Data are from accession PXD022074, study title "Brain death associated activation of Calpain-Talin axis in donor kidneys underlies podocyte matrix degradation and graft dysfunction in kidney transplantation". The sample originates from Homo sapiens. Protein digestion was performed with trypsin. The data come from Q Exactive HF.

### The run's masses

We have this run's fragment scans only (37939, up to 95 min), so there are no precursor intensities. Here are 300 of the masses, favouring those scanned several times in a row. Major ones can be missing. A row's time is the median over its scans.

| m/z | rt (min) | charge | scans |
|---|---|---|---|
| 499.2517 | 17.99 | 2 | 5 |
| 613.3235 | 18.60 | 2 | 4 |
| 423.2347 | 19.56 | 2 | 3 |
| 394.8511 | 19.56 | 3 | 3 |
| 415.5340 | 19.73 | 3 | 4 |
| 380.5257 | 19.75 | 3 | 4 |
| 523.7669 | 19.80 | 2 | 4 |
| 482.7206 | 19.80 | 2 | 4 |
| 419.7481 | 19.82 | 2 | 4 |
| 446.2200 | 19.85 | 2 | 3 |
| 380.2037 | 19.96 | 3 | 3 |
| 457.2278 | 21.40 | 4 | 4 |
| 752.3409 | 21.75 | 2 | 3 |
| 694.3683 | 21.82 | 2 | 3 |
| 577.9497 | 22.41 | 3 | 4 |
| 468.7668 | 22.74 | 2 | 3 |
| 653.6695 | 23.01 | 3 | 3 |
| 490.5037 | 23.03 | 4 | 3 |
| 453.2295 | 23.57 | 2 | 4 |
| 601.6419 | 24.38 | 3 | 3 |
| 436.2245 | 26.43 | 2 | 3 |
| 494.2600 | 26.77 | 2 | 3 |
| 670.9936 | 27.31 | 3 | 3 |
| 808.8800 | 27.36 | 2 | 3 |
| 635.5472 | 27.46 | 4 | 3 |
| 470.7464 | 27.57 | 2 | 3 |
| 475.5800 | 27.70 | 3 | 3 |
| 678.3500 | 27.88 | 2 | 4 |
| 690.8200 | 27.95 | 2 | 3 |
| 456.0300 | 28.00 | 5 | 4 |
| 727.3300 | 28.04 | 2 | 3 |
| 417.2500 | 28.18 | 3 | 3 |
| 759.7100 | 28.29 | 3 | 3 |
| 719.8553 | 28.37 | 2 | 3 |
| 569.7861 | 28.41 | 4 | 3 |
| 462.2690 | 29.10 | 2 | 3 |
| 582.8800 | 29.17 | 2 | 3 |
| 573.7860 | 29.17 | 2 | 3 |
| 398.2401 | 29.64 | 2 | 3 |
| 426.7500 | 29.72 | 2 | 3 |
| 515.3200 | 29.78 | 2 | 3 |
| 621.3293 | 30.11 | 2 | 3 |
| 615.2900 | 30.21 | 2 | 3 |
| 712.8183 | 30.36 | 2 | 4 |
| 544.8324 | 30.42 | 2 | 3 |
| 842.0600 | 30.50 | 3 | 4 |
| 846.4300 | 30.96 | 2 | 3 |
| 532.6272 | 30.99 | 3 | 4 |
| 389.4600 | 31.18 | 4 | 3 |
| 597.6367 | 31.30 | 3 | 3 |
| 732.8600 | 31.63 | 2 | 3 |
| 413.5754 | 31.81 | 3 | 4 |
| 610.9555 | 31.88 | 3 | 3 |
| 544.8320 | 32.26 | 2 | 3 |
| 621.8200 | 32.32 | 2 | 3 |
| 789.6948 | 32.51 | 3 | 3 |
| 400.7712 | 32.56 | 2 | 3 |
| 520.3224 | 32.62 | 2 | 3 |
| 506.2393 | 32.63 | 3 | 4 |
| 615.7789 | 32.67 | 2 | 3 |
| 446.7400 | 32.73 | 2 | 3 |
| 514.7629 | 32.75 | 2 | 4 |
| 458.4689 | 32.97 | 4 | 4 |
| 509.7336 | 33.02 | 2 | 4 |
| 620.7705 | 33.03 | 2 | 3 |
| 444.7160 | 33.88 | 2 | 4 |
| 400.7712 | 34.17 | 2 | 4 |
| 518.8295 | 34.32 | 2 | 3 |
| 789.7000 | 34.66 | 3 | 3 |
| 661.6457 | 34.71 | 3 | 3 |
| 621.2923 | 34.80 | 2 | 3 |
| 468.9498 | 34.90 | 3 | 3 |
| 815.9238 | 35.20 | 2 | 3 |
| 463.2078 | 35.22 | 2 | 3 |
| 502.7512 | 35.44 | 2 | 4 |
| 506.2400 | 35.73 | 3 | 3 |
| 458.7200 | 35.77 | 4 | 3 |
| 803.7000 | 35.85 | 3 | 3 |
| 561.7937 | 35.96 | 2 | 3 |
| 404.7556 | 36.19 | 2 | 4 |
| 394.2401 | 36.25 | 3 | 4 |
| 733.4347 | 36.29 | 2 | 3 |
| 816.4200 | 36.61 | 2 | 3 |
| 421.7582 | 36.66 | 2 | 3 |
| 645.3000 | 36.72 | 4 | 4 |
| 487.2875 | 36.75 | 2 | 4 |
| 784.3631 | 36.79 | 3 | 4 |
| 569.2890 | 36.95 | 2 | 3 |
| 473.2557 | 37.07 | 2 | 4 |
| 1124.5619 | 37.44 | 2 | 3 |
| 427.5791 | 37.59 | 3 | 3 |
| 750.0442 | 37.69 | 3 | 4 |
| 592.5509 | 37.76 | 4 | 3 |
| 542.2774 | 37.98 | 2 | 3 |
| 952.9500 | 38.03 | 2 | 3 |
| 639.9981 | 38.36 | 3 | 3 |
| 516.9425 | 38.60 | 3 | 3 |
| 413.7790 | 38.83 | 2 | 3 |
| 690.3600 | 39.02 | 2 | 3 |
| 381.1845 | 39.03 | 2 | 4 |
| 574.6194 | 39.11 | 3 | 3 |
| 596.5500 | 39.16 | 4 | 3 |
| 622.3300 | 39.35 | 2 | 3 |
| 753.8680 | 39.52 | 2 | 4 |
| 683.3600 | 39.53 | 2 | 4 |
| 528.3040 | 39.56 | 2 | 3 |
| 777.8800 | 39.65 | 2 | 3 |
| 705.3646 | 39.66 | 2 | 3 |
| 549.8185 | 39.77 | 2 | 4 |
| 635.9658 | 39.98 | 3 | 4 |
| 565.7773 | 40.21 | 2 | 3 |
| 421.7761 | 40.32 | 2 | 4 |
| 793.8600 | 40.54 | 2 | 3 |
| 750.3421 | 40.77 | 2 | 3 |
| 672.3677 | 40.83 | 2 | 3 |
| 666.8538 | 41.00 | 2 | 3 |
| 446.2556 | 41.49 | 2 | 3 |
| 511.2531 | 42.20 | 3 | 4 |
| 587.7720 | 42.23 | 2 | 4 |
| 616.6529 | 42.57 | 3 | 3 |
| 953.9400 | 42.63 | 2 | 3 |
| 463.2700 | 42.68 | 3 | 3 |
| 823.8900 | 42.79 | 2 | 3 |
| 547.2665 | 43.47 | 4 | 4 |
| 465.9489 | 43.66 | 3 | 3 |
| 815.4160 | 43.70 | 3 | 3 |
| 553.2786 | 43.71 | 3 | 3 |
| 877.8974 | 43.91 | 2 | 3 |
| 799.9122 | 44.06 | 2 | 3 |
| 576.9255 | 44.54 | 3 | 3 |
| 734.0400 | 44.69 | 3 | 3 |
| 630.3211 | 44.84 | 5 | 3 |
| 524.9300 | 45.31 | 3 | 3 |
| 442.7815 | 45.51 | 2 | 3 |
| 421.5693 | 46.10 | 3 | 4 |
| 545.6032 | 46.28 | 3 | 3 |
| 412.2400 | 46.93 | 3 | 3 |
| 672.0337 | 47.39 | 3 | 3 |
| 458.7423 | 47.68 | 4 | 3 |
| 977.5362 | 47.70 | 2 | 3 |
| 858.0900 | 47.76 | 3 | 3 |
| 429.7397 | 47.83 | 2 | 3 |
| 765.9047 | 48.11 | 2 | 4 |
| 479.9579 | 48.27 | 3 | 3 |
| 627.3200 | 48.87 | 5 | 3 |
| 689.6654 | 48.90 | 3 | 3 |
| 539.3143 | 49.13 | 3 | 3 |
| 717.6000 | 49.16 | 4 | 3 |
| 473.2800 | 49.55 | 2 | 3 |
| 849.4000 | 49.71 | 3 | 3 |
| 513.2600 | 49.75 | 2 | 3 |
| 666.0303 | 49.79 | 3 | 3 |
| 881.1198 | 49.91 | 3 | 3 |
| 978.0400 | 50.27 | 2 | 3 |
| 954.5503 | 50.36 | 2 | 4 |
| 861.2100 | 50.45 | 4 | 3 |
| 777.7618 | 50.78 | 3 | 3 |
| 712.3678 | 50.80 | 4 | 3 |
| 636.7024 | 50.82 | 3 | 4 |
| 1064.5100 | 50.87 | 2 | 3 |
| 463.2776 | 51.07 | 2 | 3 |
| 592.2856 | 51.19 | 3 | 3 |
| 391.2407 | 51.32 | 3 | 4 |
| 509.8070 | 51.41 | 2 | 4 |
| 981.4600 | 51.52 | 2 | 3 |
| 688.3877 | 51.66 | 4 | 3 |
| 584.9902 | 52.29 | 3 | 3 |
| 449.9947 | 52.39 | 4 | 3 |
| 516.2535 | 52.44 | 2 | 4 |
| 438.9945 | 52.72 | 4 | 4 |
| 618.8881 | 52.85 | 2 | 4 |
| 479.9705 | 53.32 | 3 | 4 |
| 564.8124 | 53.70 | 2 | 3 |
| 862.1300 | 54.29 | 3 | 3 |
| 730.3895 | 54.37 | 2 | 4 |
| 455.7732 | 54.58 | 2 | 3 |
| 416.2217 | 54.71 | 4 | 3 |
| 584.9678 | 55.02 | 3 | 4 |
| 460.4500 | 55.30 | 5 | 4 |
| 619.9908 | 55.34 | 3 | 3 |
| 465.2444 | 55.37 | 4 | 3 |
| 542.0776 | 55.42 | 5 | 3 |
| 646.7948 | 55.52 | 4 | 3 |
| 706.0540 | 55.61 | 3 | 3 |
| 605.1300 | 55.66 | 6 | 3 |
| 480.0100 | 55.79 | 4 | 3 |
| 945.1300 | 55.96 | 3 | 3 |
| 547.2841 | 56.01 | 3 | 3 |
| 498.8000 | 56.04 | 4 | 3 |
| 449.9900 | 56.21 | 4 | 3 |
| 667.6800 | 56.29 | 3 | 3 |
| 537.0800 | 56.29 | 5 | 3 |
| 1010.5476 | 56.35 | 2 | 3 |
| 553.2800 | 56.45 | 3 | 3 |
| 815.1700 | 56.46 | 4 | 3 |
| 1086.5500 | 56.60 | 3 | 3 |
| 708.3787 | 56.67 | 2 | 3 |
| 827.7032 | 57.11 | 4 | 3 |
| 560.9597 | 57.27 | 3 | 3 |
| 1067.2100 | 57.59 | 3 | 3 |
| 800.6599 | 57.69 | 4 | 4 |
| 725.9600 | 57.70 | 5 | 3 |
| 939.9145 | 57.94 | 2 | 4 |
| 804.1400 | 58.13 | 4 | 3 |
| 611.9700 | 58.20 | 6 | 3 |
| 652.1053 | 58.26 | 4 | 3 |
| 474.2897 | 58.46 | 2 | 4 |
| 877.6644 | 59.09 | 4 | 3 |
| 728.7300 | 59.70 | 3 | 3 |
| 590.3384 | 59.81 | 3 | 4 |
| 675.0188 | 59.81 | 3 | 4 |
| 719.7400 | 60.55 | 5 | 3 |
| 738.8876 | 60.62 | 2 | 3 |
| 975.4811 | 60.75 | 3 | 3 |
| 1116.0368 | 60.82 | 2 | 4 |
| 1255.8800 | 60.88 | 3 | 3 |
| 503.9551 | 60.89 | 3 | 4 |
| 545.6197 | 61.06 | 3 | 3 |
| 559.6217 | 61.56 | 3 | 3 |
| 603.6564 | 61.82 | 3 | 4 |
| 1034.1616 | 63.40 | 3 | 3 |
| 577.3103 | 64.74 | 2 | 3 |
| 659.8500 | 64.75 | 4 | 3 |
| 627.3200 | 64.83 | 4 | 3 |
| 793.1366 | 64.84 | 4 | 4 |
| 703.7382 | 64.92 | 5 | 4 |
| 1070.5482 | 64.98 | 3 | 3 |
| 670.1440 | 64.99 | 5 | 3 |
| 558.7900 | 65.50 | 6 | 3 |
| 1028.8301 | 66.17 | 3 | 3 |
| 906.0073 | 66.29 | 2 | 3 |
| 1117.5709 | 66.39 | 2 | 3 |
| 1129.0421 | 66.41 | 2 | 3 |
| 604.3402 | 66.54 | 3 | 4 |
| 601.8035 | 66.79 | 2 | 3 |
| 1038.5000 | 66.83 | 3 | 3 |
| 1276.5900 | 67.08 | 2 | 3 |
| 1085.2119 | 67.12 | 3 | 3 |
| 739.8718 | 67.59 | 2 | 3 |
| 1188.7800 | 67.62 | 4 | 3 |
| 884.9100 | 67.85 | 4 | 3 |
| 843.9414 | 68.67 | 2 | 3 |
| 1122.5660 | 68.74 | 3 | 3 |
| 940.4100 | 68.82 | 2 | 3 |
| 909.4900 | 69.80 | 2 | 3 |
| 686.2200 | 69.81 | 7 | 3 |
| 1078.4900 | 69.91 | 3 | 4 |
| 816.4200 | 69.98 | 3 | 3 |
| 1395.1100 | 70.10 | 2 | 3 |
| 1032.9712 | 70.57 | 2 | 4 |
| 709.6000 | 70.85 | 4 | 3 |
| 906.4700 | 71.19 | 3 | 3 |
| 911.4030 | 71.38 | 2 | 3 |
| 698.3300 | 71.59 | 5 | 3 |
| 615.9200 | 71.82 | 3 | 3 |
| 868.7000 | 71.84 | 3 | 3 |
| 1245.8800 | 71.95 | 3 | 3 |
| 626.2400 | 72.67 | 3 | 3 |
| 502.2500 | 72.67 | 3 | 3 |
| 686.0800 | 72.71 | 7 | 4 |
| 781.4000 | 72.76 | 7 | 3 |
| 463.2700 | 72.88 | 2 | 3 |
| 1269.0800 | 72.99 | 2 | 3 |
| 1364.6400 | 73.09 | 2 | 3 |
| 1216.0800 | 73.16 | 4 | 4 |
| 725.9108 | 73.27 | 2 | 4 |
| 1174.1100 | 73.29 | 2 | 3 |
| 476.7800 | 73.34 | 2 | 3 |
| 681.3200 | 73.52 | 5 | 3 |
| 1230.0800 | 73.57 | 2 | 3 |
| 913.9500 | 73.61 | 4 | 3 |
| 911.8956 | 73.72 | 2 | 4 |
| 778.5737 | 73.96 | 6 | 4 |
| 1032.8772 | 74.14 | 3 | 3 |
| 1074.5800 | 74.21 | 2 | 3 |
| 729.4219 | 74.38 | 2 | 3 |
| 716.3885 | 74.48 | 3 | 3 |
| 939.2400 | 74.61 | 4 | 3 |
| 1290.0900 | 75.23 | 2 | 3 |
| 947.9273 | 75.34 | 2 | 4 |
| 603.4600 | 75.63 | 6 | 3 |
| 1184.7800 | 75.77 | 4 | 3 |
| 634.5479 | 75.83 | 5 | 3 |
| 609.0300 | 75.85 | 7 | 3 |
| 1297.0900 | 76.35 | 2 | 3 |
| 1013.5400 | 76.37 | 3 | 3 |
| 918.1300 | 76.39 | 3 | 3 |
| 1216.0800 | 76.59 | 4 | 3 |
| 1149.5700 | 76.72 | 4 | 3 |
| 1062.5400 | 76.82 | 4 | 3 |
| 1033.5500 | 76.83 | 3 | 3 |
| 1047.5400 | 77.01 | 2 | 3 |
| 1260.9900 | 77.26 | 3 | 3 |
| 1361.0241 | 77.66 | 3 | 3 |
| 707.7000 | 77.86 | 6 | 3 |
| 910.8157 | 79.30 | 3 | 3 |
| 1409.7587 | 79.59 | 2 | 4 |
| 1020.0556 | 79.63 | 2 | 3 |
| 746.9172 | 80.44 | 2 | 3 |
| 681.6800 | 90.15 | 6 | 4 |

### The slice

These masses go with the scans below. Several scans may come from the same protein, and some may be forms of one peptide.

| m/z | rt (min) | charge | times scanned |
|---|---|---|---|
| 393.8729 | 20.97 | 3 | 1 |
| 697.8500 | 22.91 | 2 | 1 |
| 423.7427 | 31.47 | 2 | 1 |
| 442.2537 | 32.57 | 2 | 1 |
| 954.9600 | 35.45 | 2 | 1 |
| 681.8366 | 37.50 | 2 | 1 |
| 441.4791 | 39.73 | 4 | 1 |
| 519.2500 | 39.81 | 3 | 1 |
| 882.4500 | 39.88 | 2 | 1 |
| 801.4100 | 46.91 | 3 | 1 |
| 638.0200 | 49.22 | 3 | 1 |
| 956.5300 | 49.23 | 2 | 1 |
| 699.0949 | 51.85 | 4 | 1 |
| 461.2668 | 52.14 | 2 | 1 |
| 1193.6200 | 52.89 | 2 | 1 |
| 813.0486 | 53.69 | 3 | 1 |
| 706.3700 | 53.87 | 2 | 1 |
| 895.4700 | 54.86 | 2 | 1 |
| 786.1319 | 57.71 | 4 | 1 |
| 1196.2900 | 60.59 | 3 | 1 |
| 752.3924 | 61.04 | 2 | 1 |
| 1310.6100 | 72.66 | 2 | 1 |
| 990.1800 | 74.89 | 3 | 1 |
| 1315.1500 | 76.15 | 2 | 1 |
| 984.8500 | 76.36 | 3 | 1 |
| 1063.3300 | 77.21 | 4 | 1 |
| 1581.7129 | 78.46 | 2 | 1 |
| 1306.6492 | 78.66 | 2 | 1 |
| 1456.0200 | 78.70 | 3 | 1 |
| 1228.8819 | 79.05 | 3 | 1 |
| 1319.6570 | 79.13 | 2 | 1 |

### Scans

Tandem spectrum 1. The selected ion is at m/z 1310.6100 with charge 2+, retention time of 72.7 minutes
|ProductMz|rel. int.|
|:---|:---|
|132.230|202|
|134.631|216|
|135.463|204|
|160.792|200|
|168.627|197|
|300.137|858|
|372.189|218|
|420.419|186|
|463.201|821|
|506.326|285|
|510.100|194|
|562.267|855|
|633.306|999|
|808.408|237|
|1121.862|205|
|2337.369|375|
Explained peaks: 808.408 is y8; 300.137 is b2; 463.201 is b3; 562.267 is b4; 633.306 is b5
Best candidate: (+26)-LC(cam)YVALDFEQEM(ox)ATVASSSSLEK - 0.40
Source protein: POTE ankyrin domain family member F (POTEF, A5A3E0), if the peptide is right

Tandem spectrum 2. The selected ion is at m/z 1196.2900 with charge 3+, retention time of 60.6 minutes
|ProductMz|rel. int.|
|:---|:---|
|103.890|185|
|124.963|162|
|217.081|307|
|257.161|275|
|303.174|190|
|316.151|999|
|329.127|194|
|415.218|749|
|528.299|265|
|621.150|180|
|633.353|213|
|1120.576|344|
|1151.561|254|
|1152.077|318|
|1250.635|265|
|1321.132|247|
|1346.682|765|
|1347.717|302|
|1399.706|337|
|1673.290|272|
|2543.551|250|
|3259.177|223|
Explained peaks: -
Best candidate: no confident match

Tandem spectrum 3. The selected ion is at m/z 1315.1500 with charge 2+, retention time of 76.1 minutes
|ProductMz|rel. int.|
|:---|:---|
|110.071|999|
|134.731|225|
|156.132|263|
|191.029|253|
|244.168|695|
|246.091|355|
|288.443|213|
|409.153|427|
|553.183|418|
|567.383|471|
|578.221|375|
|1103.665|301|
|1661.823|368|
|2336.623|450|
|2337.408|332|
Explained peaks: 244.168 is y2; 567.383 is y5; 1661.823 is y15; 246.091 is b2; 409.153 is b3
Best candidate: MNYIGQFLPGYEAPAFM(ox)DPLLPK with an M+1 precursor - 0.55
Source protein: 4-hydroxyphenylpyruvate dioxygenase (HPD, P32754), if the peptide is right

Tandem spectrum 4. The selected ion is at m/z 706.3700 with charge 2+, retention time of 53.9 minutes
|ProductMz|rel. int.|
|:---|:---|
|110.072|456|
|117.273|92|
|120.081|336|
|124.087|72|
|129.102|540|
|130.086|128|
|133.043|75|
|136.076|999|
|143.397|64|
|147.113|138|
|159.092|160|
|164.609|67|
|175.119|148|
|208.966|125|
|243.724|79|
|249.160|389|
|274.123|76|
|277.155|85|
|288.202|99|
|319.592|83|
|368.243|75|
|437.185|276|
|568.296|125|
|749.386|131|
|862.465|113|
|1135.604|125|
Explained peaks: 147.113 is y1; 749.386 is y6; 862.465 is y7; 568.296 is y9 2+; 277.155 is b2; 437.185 is b3; 129.102 is y1-H2O; 130.086 is y1-NH3; 249.160 is a2; 274.123 is int. LC(cam); 133.043 is Imm-C(cam); 136.076 is Imm-Y
Best candidate: YLC(cam)ILKDVMEK - 0.99
Source protein: Quinone oxidoreductase-like protein 1 (CRYZL1, O95825)

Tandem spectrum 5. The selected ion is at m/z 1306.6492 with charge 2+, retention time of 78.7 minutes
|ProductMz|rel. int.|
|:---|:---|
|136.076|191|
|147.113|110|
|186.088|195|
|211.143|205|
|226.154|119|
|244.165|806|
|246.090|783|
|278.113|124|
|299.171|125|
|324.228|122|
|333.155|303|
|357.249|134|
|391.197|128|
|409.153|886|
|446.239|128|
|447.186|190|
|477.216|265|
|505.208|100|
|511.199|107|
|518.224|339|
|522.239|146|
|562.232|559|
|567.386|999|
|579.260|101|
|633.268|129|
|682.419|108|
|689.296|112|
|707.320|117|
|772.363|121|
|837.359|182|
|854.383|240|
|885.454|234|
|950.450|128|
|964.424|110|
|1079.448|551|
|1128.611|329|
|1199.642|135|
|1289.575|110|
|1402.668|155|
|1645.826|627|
Explained peaks: 147.113 is y1; 244.165 is y2; 357.249 is y3; 567.386 is y5; 682.419 is y6; 1128.611 is y10; 1199.642 is y11; 1645.826 is y15; 246.090 is b2; 409.153 is b3; 522.239 is b4; 579.260 is b5; 707.320 is b6; 854.383 is b7; 226.154 is y2-H2O; 505.208 is b4-NH3; 562.232 is b5-NH3; 837.359 is b7-NH3; 950.450 is b8-NH3; 186.088 is int. GQ; 211.143 is int. LP; 278.113 is int. NY; 299.171 is int. IGQ; 324.228 is int. PLL; 333.155 is int. GQF; 391.197 is int. NYI; 446.239 is int. IGQF; 447.186 is int. PGYE; 518.224 is int. PGYEA; 136.076 is Imm-Y
Best candidate: MNYIGQFLPGYEAPAFMDPLLPK - 0.99
Source protein: 4-hydroxyphenylpyruvate dioxygenase (HPD, P32754)

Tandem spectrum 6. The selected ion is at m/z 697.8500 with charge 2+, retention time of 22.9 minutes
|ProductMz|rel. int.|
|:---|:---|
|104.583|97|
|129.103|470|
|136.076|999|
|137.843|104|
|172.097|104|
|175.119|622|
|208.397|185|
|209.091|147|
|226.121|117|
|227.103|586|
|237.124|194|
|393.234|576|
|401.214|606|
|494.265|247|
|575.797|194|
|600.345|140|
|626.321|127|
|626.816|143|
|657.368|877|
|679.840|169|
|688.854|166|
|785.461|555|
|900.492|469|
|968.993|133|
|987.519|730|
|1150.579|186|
Explained peaks: 175.119 is y1; 401.214 is y3; 600.345 is y5; 657.368 is y6; 785.461 is y7; 393.234 is y7 2+; 900.492 is y8; 987.519 is y9; 494.265 is y9 2+; 1150.579 is y10; 575.797 is y10 2+; 626.321 is y11 2+; 227.103 is b2-H2O; 136.076 is Imm-Y
Best candidate: (ac)-TTYSDKGAKPER - 0.99
Source protein: 4-hydroxyphenylpyruvate dioxygenase (HPD, P32754)

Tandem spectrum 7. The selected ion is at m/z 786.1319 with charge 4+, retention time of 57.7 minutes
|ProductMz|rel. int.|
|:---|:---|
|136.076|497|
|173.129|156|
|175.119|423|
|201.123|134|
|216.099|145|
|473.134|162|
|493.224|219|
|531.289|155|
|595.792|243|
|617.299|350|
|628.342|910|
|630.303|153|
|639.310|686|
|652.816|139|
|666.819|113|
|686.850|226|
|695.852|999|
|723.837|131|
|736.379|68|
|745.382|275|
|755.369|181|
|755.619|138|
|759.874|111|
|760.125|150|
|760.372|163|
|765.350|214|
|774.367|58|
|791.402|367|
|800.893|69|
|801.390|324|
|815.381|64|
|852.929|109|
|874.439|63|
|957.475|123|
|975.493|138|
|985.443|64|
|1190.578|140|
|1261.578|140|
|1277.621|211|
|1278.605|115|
Explained peaks: -
Best candidate: not identified

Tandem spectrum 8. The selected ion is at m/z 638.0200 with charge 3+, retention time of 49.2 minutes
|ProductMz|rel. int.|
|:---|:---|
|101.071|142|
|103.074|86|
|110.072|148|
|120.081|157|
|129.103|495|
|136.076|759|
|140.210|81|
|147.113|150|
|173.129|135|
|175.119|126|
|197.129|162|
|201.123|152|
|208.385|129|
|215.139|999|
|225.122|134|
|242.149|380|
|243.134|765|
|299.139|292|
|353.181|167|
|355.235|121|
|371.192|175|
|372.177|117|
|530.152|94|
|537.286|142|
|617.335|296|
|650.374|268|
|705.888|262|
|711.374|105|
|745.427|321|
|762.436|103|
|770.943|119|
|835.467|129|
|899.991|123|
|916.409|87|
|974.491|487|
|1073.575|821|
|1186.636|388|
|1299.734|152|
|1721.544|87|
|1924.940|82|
Explained peaks: 175.119 is y1; 617.335 is y5; 745.427 is y6; 974.491 is y8; 1073.575 is y9; 537.286 is y9 2+; 1186.636 is y10; 1299.734 is y11; 650.374 is y11 2+; 770.943 is y13 2+; 835.467 is y14 2+; 899.991 is y15 2+; 243.134 is b2; 372.177 is b3; 705.888 is y12-NH3 2+; 762.436 is y13-NH3 2+; 225.122 is b2-H2O; 215.139 is a2; 242.149 is int. LQ; 353.181 is int. ELQ-H2O; 355.235 is int. LQL; 371.192 is int. ELQ; 101.071 is Imm-Q
Best candidate: IEELQLIVNDKSQNLR - 0.99
Source protein: 26S proteasome regulatory subunit 8 (PSMC5, P62195)

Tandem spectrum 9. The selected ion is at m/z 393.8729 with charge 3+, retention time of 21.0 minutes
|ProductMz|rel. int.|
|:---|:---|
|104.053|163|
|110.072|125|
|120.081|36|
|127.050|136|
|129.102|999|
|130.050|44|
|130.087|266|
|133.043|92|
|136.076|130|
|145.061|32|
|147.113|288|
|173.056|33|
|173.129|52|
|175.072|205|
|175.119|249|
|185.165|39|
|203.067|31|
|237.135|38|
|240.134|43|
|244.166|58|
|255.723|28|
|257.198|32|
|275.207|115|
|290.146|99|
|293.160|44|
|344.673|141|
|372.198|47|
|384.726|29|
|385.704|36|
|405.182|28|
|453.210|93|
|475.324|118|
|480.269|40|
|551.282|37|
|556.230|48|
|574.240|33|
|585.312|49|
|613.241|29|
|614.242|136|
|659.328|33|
Explained peaks: 147.113 is y1; 275.207 is y2; 475.324 is y4; 203.067 is b2; 574.240 is b5; 453.210 is b8 2+; 129.102 is y1-H2O; 130.087 is y1-NH3; 257.198 is y2-H2O; 480.269 is y8-H2O 2+; 556.230 is b5-H2O; 175.072 is a2; 104.053 is Imm-M
Best candidate: DSEKNMSIKK - 0.98
Source protein: 26S proteasome regulatory subunit 8 (PSMC5, P62195)

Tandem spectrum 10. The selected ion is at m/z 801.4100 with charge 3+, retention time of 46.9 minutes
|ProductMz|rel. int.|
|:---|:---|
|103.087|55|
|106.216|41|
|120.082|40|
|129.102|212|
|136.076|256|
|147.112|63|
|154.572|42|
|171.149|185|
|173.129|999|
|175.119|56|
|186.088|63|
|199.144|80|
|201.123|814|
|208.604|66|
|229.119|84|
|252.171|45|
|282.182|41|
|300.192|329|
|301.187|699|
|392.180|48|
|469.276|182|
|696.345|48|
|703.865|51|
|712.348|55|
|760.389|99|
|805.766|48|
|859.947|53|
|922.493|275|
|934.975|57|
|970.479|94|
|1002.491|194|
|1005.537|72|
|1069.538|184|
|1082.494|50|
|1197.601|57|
Explained peaks: 147.112 is y1; 301.187 is y3; 469.276 is y5; 922.493 is y9; 1069.538 is y10; 1002.491 is y18 2+; 201.123 is b2; 300.192 is b3; 129.102 is y1-H2O; 1005.537 is y10-CH4SO; 282.182 is b3-H2O; 173.129 is a2; 171.149 is int. VV-CO; 186.088 is int. AN; 199.144 is int. VV; 136.076 is Imm-Y
Best candidate: SIVVANYEESIKM(ox)PINEPAPGK - 0.90
Source protein: 4-hydroxyphenylpyruvate dioxygenase (HPD, P32754)

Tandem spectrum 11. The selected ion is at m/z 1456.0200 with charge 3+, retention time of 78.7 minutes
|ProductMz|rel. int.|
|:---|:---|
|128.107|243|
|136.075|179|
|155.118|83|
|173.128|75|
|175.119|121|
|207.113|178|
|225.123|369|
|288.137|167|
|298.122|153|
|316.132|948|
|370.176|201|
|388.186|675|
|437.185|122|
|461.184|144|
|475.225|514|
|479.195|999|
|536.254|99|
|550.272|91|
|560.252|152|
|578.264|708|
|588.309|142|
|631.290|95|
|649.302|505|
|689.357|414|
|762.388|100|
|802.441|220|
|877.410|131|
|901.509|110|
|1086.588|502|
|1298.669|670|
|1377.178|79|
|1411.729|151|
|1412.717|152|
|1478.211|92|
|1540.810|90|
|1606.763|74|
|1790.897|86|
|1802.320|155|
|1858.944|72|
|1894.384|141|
Explained peaks: 175.119 is y1; 475.225 is y4; 588.309 is y5; 689.357 is y6; 802.441 is y7; 901.509 is y8; 1086.588 is y10; 1298.669 is y12; 1790.897 is y16; 437.185 is b3; 536.254 is b4; 762.388 is y14-NH3 2+; 136.075 is Imm-Y
Best candidate: LC(cam)YVALDFEQEM(ox)ATVASSSSLEKSYELPDGQVITIGNER - 0.90
Source protein: POTE ankyrin domain family member F (POTEF, A5A3E0)

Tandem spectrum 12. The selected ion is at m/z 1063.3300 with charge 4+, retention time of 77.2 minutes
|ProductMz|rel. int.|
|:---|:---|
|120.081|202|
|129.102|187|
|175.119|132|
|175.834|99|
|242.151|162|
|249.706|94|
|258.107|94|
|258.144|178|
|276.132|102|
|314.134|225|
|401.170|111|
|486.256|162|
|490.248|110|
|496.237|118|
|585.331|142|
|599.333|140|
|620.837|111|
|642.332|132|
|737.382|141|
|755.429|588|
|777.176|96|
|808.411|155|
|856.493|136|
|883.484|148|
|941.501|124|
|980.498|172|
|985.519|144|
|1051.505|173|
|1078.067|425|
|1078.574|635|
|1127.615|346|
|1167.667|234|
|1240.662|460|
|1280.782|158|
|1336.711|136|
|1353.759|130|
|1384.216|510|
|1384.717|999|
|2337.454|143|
Explained peaks: 175.119 is y1; 755.429 is y7; 883.484 is y8; 1167.667 is y11; 1280.782 is y12; 1078.067 is y20 2+; 1127.615 is y21 2+; 1384.216 is y26 2+; 258.144 is b3; 486.256 is b5; 599.333 is b6; 856.493 is b8; 585.331 is b11 2+; 1240.662 is b12; 620.837 is b12 2+; 1353.759 is b13; 941.501 is b18 2+; 1336.711 is b13-NH3; 242.151 is int. IQ; 314.134 is int. PDT; 1078.574 is y20 2+ isotope; 1384.717 is y26 2+ isotope
Best candidate: SGIIDLKELEAAIQPDTSLVSVMTVNNEIGVKQPIAEIGR with an M+2 precursor - 0.40 or SGIIDLKELEAAIQPDTSLVSVMTVN(deam)NEIGVKQPIAEIGR with an M+1 precursor - 0.25 or SGIIDLKELEAAIQPDTSLVSVMTVNN(deam)EIGVKQPIAEIGR with an M+1 precursor - 0.20
Source protein: Cysteine desulfurase (NFS1, Q9Y697)

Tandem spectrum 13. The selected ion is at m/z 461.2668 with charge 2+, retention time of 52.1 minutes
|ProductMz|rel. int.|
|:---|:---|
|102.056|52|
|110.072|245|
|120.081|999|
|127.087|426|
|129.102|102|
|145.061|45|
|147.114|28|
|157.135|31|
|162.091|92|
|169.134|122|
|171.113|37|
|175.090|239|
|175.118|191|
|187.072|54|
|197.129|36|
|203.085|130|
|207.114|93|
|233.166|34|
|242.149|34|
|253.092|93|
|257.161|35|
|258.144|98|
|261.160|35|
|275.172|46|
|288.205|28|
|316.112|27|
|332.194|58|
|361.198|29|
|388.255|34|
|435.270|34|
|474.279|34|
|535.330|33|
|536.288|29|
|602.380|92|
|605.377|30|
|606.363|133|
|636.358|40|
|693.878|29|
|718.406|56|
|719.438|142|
Explained peaks: 147.114 is y1; 275.172 is y2; 388.255 is y3; 535.330 is y4; 606.363 is y5; 719.438 is y6; 203.085 is b2; 129.102 is y1-H2O; 257.161 is y2-H2O; 258.144 is y2-NH3; 175.090 is a2; 233.166 is int. FL-CO; 242.149 is int. LQ; 261.160 is int. FL; 120.081 is Imm-F
Best candidate: AMLAFLQK - 0.99
Source protein: Platelet-activating factor acetylhydrolase 2, cytoplasmic (PAFAH2, Q99487)

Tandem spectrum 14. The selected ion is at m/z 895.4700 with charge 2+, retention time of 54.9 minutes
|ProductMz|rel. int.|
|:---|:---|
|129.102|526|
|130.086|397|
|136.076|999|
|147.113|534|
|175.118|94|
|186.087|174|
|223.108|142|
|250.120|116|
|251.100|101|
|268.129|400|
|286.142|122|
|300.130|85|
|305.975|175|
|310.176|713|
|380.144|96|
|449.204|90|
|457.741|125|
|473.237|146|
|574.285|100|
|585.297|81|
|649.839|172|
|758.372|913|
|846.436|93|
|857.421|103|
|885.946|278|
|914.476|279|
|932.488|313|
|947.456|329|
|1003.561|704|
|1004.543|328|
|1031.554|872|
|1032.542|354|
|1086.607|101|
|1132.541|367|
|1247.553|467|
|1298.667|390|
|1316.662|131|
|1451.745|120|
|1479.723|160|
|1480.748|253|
Explained peaks: 147.113 is y1; 310.176 is y2; 473.237 is y3; 574.285 is y4; 758.372 is y6; 585.297 is b5; 932.488 is b8; 1031.554 is b9; 1316.662 is b12; 1479.723 is b13; 129.102 is y1-H2O; 130.086 is y1-NH3; 914.476 is b8-H2O; 457.741 is b8-H2O 2+; 1298.667 is b12-H2O; 649.839 is b12-H2O 2+; 1003.561 is a9; 1451.745 is a13; 885.946 is parent-H2O 2+; 268.129 is int. PST-H2O; 286.142 is int. PST; 449.204 is int. PSTY; 136.076 is Imm-Y
Best candidate: ERGLEFLSVPSTYYK with an M+1 precursor - 0.99
Source protein: 4-hydroxyphenylpyruvate dioxygenase (HPD, P32754)

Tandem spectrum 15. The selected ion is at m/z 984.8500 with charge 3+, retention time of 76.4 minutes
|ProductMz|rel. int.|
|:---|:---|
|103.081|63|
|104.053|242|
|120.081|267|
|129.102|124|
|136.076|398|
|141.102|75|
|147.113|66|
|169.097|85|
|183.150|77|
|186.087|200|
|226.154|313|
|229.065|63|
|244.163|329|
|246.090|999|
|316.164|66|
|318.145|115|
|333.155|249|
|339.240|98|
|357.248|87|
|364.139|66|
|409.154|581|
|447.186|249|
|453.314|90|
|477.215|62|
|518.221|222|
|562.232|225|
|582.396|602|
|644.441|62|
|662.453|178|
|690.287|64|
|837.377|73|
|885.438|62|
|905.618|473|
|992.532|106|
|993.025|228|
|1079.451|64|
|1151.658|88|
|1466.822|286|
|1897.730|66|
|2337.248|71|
Explained peaks: 147.113 is y1; 244.163 is y2; 357.248 is y3; 582.396 is y5; 905.618 is y8; 453.314 is y8 2+; 1466.822 is y13; 992.532 is y18 2+; 246.090 is b2; 409.154 is b3; 129.102 is y1-H2O; 226.154 is y2-H2O; 339.240 is y3-H2O; 229.065 is b2-NH3; 562.232 is b5-NH3; 690.287 is b6-NH3; 141.102 is int. AP-CO; 169.097 is int. AP; 186.087 is int. GQ; 316.164 is int. PAF; 318.145 is int. PGY; 333.155 is int. GQF; 447.186 is int. PGYE; 518.221 is int. PGYEA; 104.053 is Imm-M; 120.081 is Imm-F; 136.076 is Imm-Y; 993.025 is y18 2+ isotope
Best candidate: MNYIGQFLPGYEAPAFMDPLLPKLPK with an M+2 precursor - 0.90
Source protein: 4-hydroxyphenylpyruvate dioxygenase (HPD, P32754)

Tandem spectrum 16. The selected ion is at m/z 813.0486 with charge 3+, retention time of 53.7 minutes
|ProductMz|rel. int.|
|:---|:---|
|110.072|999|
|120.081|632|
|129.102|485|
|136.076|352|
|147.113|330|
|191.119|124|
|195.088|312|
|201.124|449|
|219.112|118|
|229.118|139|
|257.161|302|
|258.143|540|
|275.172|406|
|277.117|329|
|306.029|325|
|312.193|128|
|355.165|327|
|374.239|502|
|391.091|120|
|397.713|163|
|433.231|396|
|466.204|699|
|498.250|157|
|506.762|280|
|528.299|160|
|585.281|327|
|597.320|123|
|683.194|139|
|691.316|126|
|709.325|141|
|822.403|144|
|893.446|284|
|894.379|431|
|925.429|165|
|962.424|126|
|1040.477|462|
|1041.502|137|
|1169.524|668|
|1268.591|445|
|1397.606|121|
Explained peaks: 147.113 is y1; 275.172 is y2; 374.239 is y3; 925.429 is y7; 1040.477 is y8; 1169.524 is y9; 1268.591 is y10; 1397.606 is y11; 195.088 is b2; 466.204 is b5; 709.325 is b7; 355.165 is b7 2+; 822.403 is b8; 893.446 is b9; 585.281 is b11 2+; 894.379 is b16 2+; 129.102 is y1-H2O; 257.161 is y2-H2O; 258.143 is y2-NH3; 691.316 is b7-H2O; 191.119 is int. AF-CO; 201.124 is int. DI-CO; 219.112 is int. AF; 229.118 is int. DI; 277.117 is int. FE; 391.091 is int. DC(cam)D; 110.072 is Imm-H; 120.081 is Imm-F; 136.076 is Imm-Y
Best candidate: HGDGVKDIAFEVEDC(cam)DYIVQK - 0.99
Source protein: 4-hydroxyphenylpyruvate dioxygenase (HPD, P32754)

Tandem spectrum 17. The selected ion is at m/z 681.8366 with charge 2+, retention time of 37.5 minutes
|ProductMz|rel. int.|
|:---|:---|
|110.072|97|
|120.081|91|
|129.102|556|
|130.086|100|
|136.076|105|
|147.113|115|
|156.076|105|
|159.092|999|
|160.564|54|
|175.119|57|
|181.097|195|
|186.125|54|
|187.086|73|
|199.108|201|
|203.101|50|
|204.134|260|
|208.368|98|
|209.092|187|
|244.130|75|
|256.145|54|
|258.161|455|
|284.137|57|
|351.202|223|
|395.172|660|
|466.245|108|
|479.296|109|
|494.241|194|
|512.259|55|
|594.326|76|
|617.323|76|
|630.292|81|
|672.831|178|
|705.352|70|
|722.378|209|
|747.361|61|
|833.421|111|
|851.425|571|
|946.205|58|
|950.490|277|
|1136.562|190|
Explained peaks: 147.113 is y1; 204.134 is y2; 351.202 is y3; 479.296 is y4; 594.326 is y5; 722.378 is y6; 851.425 is y7; 950.490 is y8; 1136.562 is y9; 617.323 is y10 2+; 512.259 is b4; 129.102 is y1-H2O; 130.086 is y1-NH3; 186.125 is y2-H2O; 705.352 is y6-NH3; 833.421 is y7-H2O; 209.092 is b2-H2O; 395.172 is b3-H2O; 494.241 is b4-H2O; 199.108 is a2; 672.831 is parent-H2O 2+; 244.130 is int. DK; 256.145 is int. PW-CO; 284.137 is int. PW; 120.081 is Imm-F; 159.092 is Imm-W
Best candidate: EPWVEQDKFGK - 0.99
Source protein: 4-hydroxyphenylpyruvate dioxygenase (HPD, P32754)

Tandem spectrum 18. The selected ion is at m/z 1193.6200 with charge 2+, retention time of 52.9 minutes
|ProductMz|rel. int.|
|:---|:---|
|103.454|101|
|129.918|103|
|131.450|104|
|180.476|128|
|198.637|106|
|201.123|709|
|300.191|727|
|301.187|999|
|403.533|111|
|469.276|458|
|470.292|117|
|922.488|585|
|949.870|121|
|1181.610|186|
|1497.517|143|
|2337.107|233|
Compared with scan 10, the neutral mass is about 15.98 Da lighter. Recurring here: that scan's b2, b3, y3, y5 and y9.
Explained peaks: 301.187 is y3; 469.276 is y5; 922.488 is y9; 201.123 is b2; 300.191 is b3; 470.292 is b5
Best candidate: SIVVANYEESIKMPINEPAPGK - 0.90
Source protein: 4-hydroxyphenylpyruvate dioxygenase (HPD, P32754)

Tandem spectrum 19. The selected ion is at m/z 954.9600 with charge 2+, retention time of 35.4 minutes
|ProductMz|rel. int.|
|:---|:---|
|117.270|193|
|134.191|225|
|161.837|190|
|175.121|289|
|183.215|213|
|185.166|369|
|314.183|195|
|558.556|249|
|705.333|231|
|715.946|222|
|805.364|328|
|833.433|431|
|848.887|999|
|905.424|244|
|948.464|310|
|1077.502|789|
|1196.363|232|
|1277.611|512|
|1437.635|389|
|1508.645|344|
Explained peaks: 175.121 is y1; 705.333 is y5; 833.433 is y6; 948.464 is y7; 1077.502 is y8; 1277.611 is y10; 1437.635 is y11; 805.364 is y13 2+; 848.887 is y14 2+; 905.424 is y15 2+; 185.166 is a2
Best candidate: VISTAC(cam)SLEDKQC(cam)LER - 0.99
Source protein: Quinone oxidoreductase-like protein 1 (CRYZL1, O95825)

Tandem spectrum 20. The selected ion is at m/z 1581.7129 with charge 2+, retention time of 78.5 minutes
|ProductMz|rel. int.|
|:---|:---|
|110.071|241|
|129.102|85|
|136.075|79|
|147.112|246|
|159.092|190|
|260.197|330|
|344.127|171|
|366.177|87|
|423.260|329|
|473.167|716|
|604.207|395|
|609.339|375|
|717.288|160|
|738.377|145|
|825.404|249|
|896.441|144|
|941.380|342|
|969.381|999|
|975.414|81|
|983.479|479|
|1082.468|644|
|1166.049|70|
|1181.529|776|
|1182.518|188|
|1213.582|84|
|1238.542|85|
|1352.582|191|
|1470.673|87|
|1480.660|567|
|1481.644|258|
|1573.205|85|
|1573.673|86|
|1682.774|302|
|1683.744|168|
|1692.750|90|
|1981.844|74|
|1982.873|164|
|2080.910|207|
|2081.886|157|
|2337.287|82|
Explained peaks: 147.112 is y1; 260.197 is y2; 423.260 is y3; 609.339 is y4; 738.377 is y5; 825.404 is y6; 896.441 is y7; 983.479 is y8; 1213.582 is y10; 1470.673 is y12; 1682.774 is y14; 1166.049 is y20 2+; 344.127 is b3; 473.167 is b4; 604.207 is b5; 717.288 is b6; 969.381 is b8; 1082.468 is b9; 1181.529 is b10; 1238.542 is b11; 1352.582 is b12; 1480.660 is b13; 1692.750 is b15; 975.414 is b17 2+; 2080.910 is b18; 129.102 is y1-H2O; 941.380 is a8; 1573.205 is parent-NH3 2+; 366.177 is int. IDH; 110.071 is Imm-H; 136.075 is Imm-Y; 159.092 is Imm-W
Best candidate: C(pyrocam)SLEMIDHIVGNQPDQEMVSASEWYLK - 0.70
Source protein: 4-hydroxyphenylpyruvate dioxygenase (HPD, P32754), if the peptide is right

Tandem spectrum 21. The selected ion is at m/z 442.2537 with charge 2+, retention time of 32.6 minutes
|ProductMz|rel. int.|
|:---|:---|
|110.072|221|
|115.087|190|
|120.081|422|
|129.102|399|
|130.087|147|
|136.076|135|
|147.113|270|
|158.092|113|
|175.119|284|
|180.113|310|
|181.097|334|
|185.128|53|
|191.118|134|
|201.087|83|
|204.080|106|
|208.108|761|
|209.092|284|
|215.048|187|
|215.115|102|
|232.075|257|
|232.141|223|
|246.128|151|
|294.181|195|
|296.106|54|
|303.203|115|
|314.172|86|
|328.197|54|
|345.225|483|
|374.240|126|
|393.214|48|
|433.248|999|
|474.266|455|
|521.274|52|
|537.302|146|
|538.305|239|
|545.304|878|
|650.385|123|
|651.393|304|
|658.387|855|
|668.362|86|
Explained peaks: 175.119 is y1; 232.141 is y2; 345.225 is y3; 474.266 is y4; 545.304 is y5; 658.387 is y6; 158.092 is y1-NH3; 215.115 is y2-NH3; 328.197 is y3-NH3; 208.108 is b2-H2O; 209.092 is b2-NH3; 393.214 is b4-NH3; 521.274 is b5-H2O; 433.248 is parent-H2O 2+; 185.128 is int. IA; 201.087 is int. AE; 314.172 is int. IAE
Best candidate: QPIAEIGR - 0.99
Source protein: Cysteine desulfurase (NFS1, Q9Y697)

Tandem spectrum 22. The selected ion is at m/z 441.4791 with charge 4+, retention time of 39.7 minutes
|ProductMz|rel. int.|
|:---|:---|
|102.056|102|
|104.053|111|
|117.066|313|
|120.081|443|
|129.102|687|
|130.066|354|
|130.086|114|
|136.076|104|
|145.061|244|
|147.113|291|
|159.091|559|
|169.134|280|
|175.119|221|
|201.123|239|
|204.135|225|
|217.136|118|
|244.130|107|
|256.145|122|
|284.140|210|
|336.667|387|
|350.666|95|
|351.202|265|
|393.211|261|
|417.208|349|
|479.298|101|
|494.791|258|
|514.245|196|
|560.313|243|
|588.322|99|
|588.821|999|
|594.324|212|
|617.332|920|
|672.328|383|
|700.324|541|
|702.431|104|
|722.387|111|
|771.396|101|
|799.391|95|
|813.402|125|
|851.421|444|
Relative to scan 17, this peptide measures about 400.23 Da heavier. Shared peaks include scan 17's y1, y2, y3, y4, y5, y6 and y7.
Explained peaks: 147.113 is y1; 204.135 is y2; 351.202 is y3; 479.298 is y4; 594.324 is y5; 722.387 is y6; 851.421 is y7; 201.123 is b3 2+; 813.402 is b6; 129.102 is y1-H2O; 130.086 is y1-NH3; 417.208 is y7-H2O 2+; 217.136 is a2; 514.245 is int. MREP; 102.056 is Imm-E; 104.053 is Imm-M; 120.081 is Imm-F; 159.091 is Imm-W
Best candidate: IMREPWVEQDKFGK - 0.99
Source protein: 4-hydroxyphenylpyruvate dioxygenase (HPD, P32754)

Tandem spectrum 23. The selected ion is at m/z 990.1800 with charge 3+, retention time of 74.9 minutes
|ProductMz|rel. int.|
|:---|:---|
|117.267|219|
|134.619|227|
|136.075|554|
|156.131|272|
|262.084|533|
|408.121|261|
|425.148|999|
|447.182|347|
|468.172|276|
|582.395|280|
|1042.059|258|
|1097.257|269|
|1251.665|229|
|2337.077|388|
Explained peaks: 582.395 is y5; 262.084 is b2; 425.148 is b3; 408.121 is b3-NH3; 136.075 is Imm-Y
Best candidate: M(ox)NYIGQFLPGYEAPAFMDPLLPKLPK with an M+2 precursor - 0.55
Source protein: 4-hydroxyphenylpyruvate dioxygenase (HPD, P32754), if the peptide is right

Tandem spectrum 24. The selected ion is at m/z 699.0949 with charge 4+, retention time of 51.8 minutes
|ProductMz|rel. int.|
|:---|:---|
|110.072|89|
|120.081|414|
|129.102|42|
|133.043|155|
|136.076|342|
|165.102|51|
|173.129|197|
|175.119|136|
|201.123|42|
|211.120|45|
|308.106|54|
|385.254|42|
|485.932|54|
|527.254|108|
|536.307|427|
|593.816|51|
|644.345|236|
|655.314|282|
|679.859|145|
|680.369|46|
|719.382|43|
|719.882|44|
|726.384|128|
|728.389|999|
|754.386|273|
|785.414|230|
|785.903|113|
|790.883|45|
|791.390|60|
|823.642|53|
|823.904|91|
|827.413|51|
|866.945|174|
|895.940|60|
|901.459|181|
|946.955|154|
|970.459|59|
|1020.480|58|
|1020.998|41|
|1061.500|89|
Explained peaks: 175.119 is y1; 385.254 is y3; 536.307 is y9 2+; 593.816 is y10 2+; 644.345 is y11 2+; 679.859 is y12 2+; 728.389 is y13 2+; 485.932 is y13 3+; 785.414 is y14 2+; 866.945 is y15 2+; 946.955 is y16 2+; 1020.480 is y17 2+; 527.254 is b5; 655.314 is b6; 754.386 is b7; 901.459 is b8; 1061.500 is b9; 719.382 is y13-H2O 2+; 719.882 is y13-NH3 2+; 211.120 is b2-NH3; 308.106 is int. FC(cam); 120.081 is Imm-F; 133.043 is Imm-C(cam); 136.076 is Imm-Y
Best candidate: ARPSDQVFC(cam)YNPATDSWSAVRPLR - 0.99
Source protein: Kelch repeat and BTB domain-containing protein 11 (KBTBD11, O94819)

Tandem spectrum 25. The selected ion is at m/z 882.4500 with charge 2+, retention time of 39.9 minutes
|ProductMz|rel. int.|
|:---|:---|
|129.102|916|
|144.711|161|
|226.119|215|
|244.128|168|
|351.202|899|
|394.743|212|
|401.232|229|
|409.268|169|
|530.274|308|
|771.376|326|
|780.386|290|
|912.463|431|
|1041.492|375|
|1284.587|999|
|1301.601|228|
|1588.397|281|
Explained peaks: 351.202 is y3; 401.232 is b3; 530.274 is b4; 780.386 is b12 2+; 129.102 is y1-H2O; 771.376 is b12-H2O 2+; 244.128 is int. DK
Best candidate: IMREPWVEQDKFGK with an M+1 precursor - 0.90
Source protein: 4-hydroxyphenylpyruvate dioxygenase (HPD, P32754)

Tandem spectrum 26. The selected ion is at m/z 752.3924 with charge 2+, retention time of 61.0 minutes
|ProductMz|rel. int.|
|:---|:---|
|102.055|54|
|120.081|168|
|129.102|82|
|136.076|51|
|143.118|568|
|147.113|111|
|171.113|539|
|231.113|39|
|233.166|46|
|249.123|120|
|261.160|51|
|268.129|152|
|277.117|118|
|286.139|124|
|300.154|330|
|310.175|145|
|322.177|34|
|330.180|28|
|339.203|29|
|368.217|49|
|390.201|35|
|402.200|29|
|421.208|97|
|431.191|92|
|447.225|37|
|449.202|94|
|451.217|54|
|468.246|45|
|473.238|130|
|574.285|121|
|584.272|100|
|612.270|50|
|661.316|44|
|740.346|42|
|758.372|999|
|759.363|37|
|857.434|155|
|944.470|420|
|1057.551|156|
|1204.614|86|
Explained peaks: 147.113 is y1; 310.175 is y2; 473.238 is y3; 574.285 is y4; 661.316 is y5; 758.372 is y6; 857.434 is y7; 944.470 is y8; 1057.551 is y9; 1204.614 is y10; 171.113 is b2; 300.154 is b3; 447.225 is b4; 129.102 is y1-H2O; 143.118 is a2; 233.166 is int. FL-CO; 249.123 is int. EF-CO; 261.160 is int. FL; 268.129 is int. PST-H2O; 277.117 is int. EF; 286.139 is int. PST; 390.201 is int. LEF; 449.202 is int. PSTY; 102.055 is Imm-E; 120.081 is Imm-F; 136.076 is Imm-Y
Best candidate: GLEFLSVPSTYYK - 0.99
Source protein: 4-hydroxyphenylpyruvate dioxygenase (HPD, P32754)

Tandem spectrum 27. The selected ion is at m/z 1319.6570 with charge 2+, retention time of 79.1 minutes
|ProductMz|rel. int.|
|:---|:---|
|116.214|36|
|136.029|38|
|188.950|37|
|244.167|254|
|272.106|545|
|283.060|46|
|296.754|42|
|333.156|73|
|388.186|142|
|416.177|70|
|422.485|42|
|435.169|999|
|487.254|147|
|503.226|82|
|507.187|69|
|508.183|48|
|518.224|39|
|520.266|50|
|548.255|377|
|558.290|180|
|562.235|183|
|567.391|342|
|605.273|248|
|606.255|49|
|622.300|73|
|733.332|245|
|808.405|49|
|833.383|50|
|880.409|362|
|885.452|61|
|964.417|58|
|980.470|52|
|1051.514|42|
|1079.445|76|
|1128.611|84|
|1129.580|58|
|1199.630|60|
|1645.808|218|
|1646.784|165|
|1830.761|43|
Against scan 5, the neutral mass is about 26.02 Da heavier. Shared peaks include scan 5's y2, y5, y10, y11 and y15. Shifted by that mass: that scan's b2 to 272.106, b3 to 435.169, b4 to 548.255, b5 to 605.273, b6 to 733.332.
Explained peaks: 244.167 is y2; 567.391 is y5; 1128.611 is y10; 1199.630 is y11; 1645.808 is y15; 272.106 is b2; 435.169 is b3; 548.255 is b4; 605.273 is b5; 733.332 is b6; 880.409 is b7; 333.156 is int. GQF; 518.224 is int. PGYEA; 562.235 is int. PAFMD
Best candidate: (+26)-MNYIGQFLPGYEAPAFMDPLLPK - 0.90
Source protein: 4-hydroxyphenylpyruvate dioxygenase (HPD, P32754)

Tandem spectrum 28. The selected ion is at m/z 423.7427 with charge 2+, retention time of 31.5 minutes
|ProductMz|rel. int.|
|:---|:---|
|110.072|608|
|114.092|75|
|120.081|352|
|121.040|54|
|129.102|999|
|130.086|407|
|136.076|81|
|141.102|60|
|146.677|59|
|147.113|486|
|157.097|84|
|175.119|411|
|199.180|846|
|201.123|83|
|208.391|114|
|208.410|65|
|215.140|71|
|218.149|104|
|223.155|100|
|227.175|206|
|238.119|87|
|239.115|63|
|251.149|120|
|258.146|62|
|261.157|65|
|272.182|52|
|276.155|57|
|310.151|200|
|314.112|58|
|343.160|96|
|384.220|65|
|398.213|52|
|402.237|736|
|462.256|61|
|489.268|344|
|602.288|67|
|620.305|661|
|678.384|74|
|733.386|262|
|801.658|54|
Explained peaks: 147.113 is y1; 218.149 is y2; 402.237 is y4; 489.268 is y5; 620.305 is y6; 733.386 is y7; 227.175 is b2; 129.102 is y1-H2O; 130.086 is y1-NH3; 201.123 is y2-NH3; 384.220 is y4-H2O; 602.288 is y6-H2O; 199.180 is a2; 343.160 is int. SPSA
Best candidate: ILMSPSAK - 0.99
Source protein: Inositol polyphosphate-5-phosphatase A (INPP5A, Q14642)

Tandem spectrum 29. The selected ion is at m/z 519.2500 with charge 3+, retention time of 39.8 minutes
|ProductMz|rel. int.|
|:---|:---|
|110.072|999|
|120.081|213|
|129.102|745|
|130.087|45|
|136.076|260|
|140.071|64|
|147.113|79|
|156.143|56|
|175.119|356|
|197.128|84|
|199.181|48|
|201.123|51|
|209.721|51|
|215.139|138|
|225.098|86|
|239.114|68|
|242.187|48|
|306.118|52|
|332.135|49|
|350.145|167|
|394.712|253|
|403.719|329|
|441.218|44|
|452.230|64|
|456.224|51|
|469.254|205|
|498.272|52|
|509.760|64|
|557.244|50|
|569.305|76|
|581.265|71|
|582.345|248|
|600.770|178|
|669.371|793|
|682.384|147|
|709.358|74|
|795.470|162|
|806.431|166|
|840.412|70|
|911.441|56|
Explained peaks: 175.119 is y1; 452.230 is y3; 581.265 is y4; 709.358 is y5; 840.412 is y6; 911.441 is y7; 456.224 is y7 2+; 557.244 is y9 2+; 600.770 is y10 2+; 215.139 is a2; 136.076 is Imm-Y
Best candidate: ELLSSDAMKEYNR - 0.99
Source protein: Inositol polyphosphate-5-phosphatase A (INPP5A, Q14642)

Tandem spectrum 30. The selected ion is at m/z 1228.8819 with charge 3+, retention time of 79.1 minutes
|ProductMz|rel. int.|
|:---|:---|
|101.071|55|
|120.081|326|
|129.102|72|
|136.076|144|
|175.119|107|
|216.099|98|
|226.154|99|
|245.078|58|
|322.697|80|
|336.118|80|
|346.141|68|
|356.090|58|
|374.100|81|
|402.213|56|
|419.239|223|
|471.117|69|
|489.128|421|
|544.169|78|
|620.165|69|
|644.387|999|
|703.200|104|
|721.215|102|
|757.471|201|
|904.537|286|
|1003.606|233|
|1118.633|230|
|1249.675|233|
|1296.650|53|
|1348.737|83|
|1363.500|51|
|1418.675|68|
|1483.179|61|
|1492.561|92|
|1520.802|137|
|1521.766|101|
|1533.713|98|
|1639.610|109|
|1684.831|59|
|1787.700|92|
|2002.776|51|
Explained peaks: 175.119 is y1; 419.239 is y3; 644.387 is y5; 322.697 is y5 2+; 757.471 is y6; 904.537 is y7; 1003.606 is y8; 1118.633 is y9; 1249.675 is y10; 1348.737 is y11; 1520.802 is y13; 374.100 is b3; 489.128 is b4; 620.165 is b5; 721.215 is b6; 1363.500 is b11; 1492.561 is b12; 1639.610 is b13; 402.213 is y3-NH3; 356.090 is b3-H2O; 471.117 is b4-H2O; 703.200 is b6-H2O; 216.099 is int. SQ; 226.154 is int. PK; 245.078 is int. ED; 336.118 is int. YGD; 346.141 is int. DVM; 101.071 is Imm-Q; 120.081 is Imm-F; 136.076 is Imm-Y
Best candidate: C(pyrocam)TEDMTEDELREFFSQYGDVMDVFIPKPFR - 0.70
Source protein: TAR DNA-binding protein 43 (TARDBP, Q13148), if the peptide is right

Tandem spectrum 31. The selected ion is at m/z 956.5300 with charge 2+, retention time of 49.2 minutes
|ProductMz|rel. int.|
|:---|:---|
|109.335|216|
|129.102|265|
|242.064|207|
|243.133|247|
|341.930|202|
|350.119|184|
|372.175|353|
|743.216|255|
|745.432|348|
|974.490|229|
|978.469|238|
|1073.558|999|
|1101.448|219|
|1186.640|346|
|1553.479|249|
Same neutral mass as scan 8, in a different charge state and at about the same time. The peaks in common include that scan's b2, b3, y6, y8, y9 and y10.
Explained peaks: 745.432 is y6; 974.490 is y8; 1073.558 is y9; 1186.640 is y10; 243.133 is b2; 372.175 is b3
Best candidate: IEELQLIVNDKSQNLR - 0.90
Source protein: 26S proteasome regulatory subunit 8 (PSMC5, P62195)

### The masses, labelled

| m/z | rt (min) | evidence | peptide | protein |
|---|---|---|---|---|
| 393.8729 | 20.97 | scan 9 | DSEKNMSIKK | PSMC5 |
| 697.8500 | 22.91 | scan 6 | (ac)-TTYSDKGAKPER | HPD |
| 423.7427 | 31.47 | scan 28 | ILMSPSAK | INPP5A |
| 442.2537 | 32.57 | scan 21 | QPIAEIGR | NFS1 |
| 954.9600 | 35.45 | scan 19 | VISTAC(cam)SLEDKQC(cam)LER | CRYZL1 |
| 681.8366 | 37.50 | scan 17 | EPWVEQDKFGK | HPD |
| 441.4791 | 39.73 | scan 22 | IMREPWVEQDKFGK | HPD |
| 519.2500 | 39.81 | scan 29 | ELLSSDAMKEYNR | INPP5A |
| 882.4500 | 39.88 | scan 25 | IMREPWVEQDKFGK with an M+1 precursor | HPD |
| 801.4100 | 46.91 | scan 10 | SIVVANYEESIKM(ox)PINEPAPGK | HPD |
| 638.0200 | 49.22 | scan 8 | IEELQLIVNDKSQNLR | PSMC5 |
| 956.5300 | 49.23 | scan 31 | IEELQLIVNDKSQNLR | PSMC5 |
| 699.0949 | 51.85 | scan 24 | ARPSDQVFC(cam)YNPATDSWSAVRPLR | KBTBD11 |
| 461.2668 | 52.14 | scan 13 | AMLAFLQK | PAFAH2 |
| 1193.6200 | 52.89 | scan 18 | SIVVANYEESIKMPINEPAPGK | HPD |
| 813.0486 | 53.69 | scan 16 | HGDGVKDIAFEVEDC(cam)DYIVQK | HPD |
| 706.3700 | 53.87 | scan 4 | YLC(cam)ILKDVMEK | CRYZL1 |
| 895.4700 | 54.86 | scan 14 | ERGLEFLSVPSTYYK with an M+1 precursor | HPD |
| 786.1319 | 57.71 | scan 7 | unassigned | - |
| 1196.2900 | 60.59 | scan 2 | unassigned | - |
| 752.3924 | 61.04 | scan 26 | GLEFLSVPSTYYK | HPD |
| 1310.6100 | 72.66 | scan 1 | (+26)-LC(cam)YVALDFEQEM(ox)ATVASSSSLEK (only a guess) | POTEF, if the peptide is right |
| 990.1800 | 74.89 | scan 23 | M(ox)NYIGQFLPGYEAPAFMDPLLPKLPK with an M+2 precursor (uncertain) | HPD, if the peptide is right |
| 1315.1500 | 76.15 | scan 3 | MNYIGQFLPGYEAPAFM(ox)DPLLPK with an M+1 precursor (uncertain) | HPD, if the peptide is right |
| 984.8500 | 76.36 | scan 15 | MNYIGQFLPGYEAPAFMDPLLPKLPK with an M+2 precursor | HPD |
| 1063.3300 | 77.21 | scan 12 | SGIIDLKELEAAIQPDTSLVSVMTVNNEIGVKQPIAEIGR with an M+2 precursor (uncertain) | NFS1 |
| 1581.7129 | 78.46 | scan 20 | C(pyrocam)SLEMIDHIVGNQPDQEMVSASEWYLK (uncertain) | HPD, if the peptide is right |
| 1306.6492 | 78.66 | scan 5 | MNYIGQFLPGYEAPAFMDPLLPK | HPD |
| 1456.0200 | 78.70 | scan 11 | LC(cam)YVALDFEQEM(ox)ATVASSSSLEKSYELPDGQVITIGNER | POTEF |
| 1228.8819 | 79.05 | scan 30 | C(pyrocam)TEDMTEDELREFFSQYGDVMDVFIPKPFR (uncertain) | TARDBP, if the peptide is right |
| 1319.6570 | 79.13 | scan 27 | (+26)-MNYIGQFLPGYEAPAFMDPLLPK | HPD |

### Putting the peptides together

- Scans 4 and 19: 2 peptides of Quinone oxidoreductase-like protein 1 (CRYZL1, O95825). These scans cover residues 172-187 and 300-310 of its 349 residues.
- Scans 5, 6, 10, 14, 15, 16, 17, 18, 22, 25, 26 and 27: 9 peptides of 4-hydroxyphenylpyruvate dioxygenase (HPD, P32754). These scans cover residues 2-13, 89-109, 117-130, 150-175, 226-247 and 283-297 of its 393 residues. Scans 3, 20 and 23 may belong here too.
- Scans 8, 9 and 31: 2 peptides of 26S proteasome regulatory subunit 8 (PSMC5, P62195). These scans cover residues 28-43 and 394-403 of its 406 residues.
- Scans 12 and 21: 2 peptides of Cysteine desulfurase (NFS1, Q9Y697). These scans cover residues 181-220 of its 457 residues.
- Scans 28 and 29: 2 peptides of Inositol polyphosphate-5-phosphatase A (INPP5A, Q14642). These scans cover residues 74-86 and 351-358 of its 412 residues.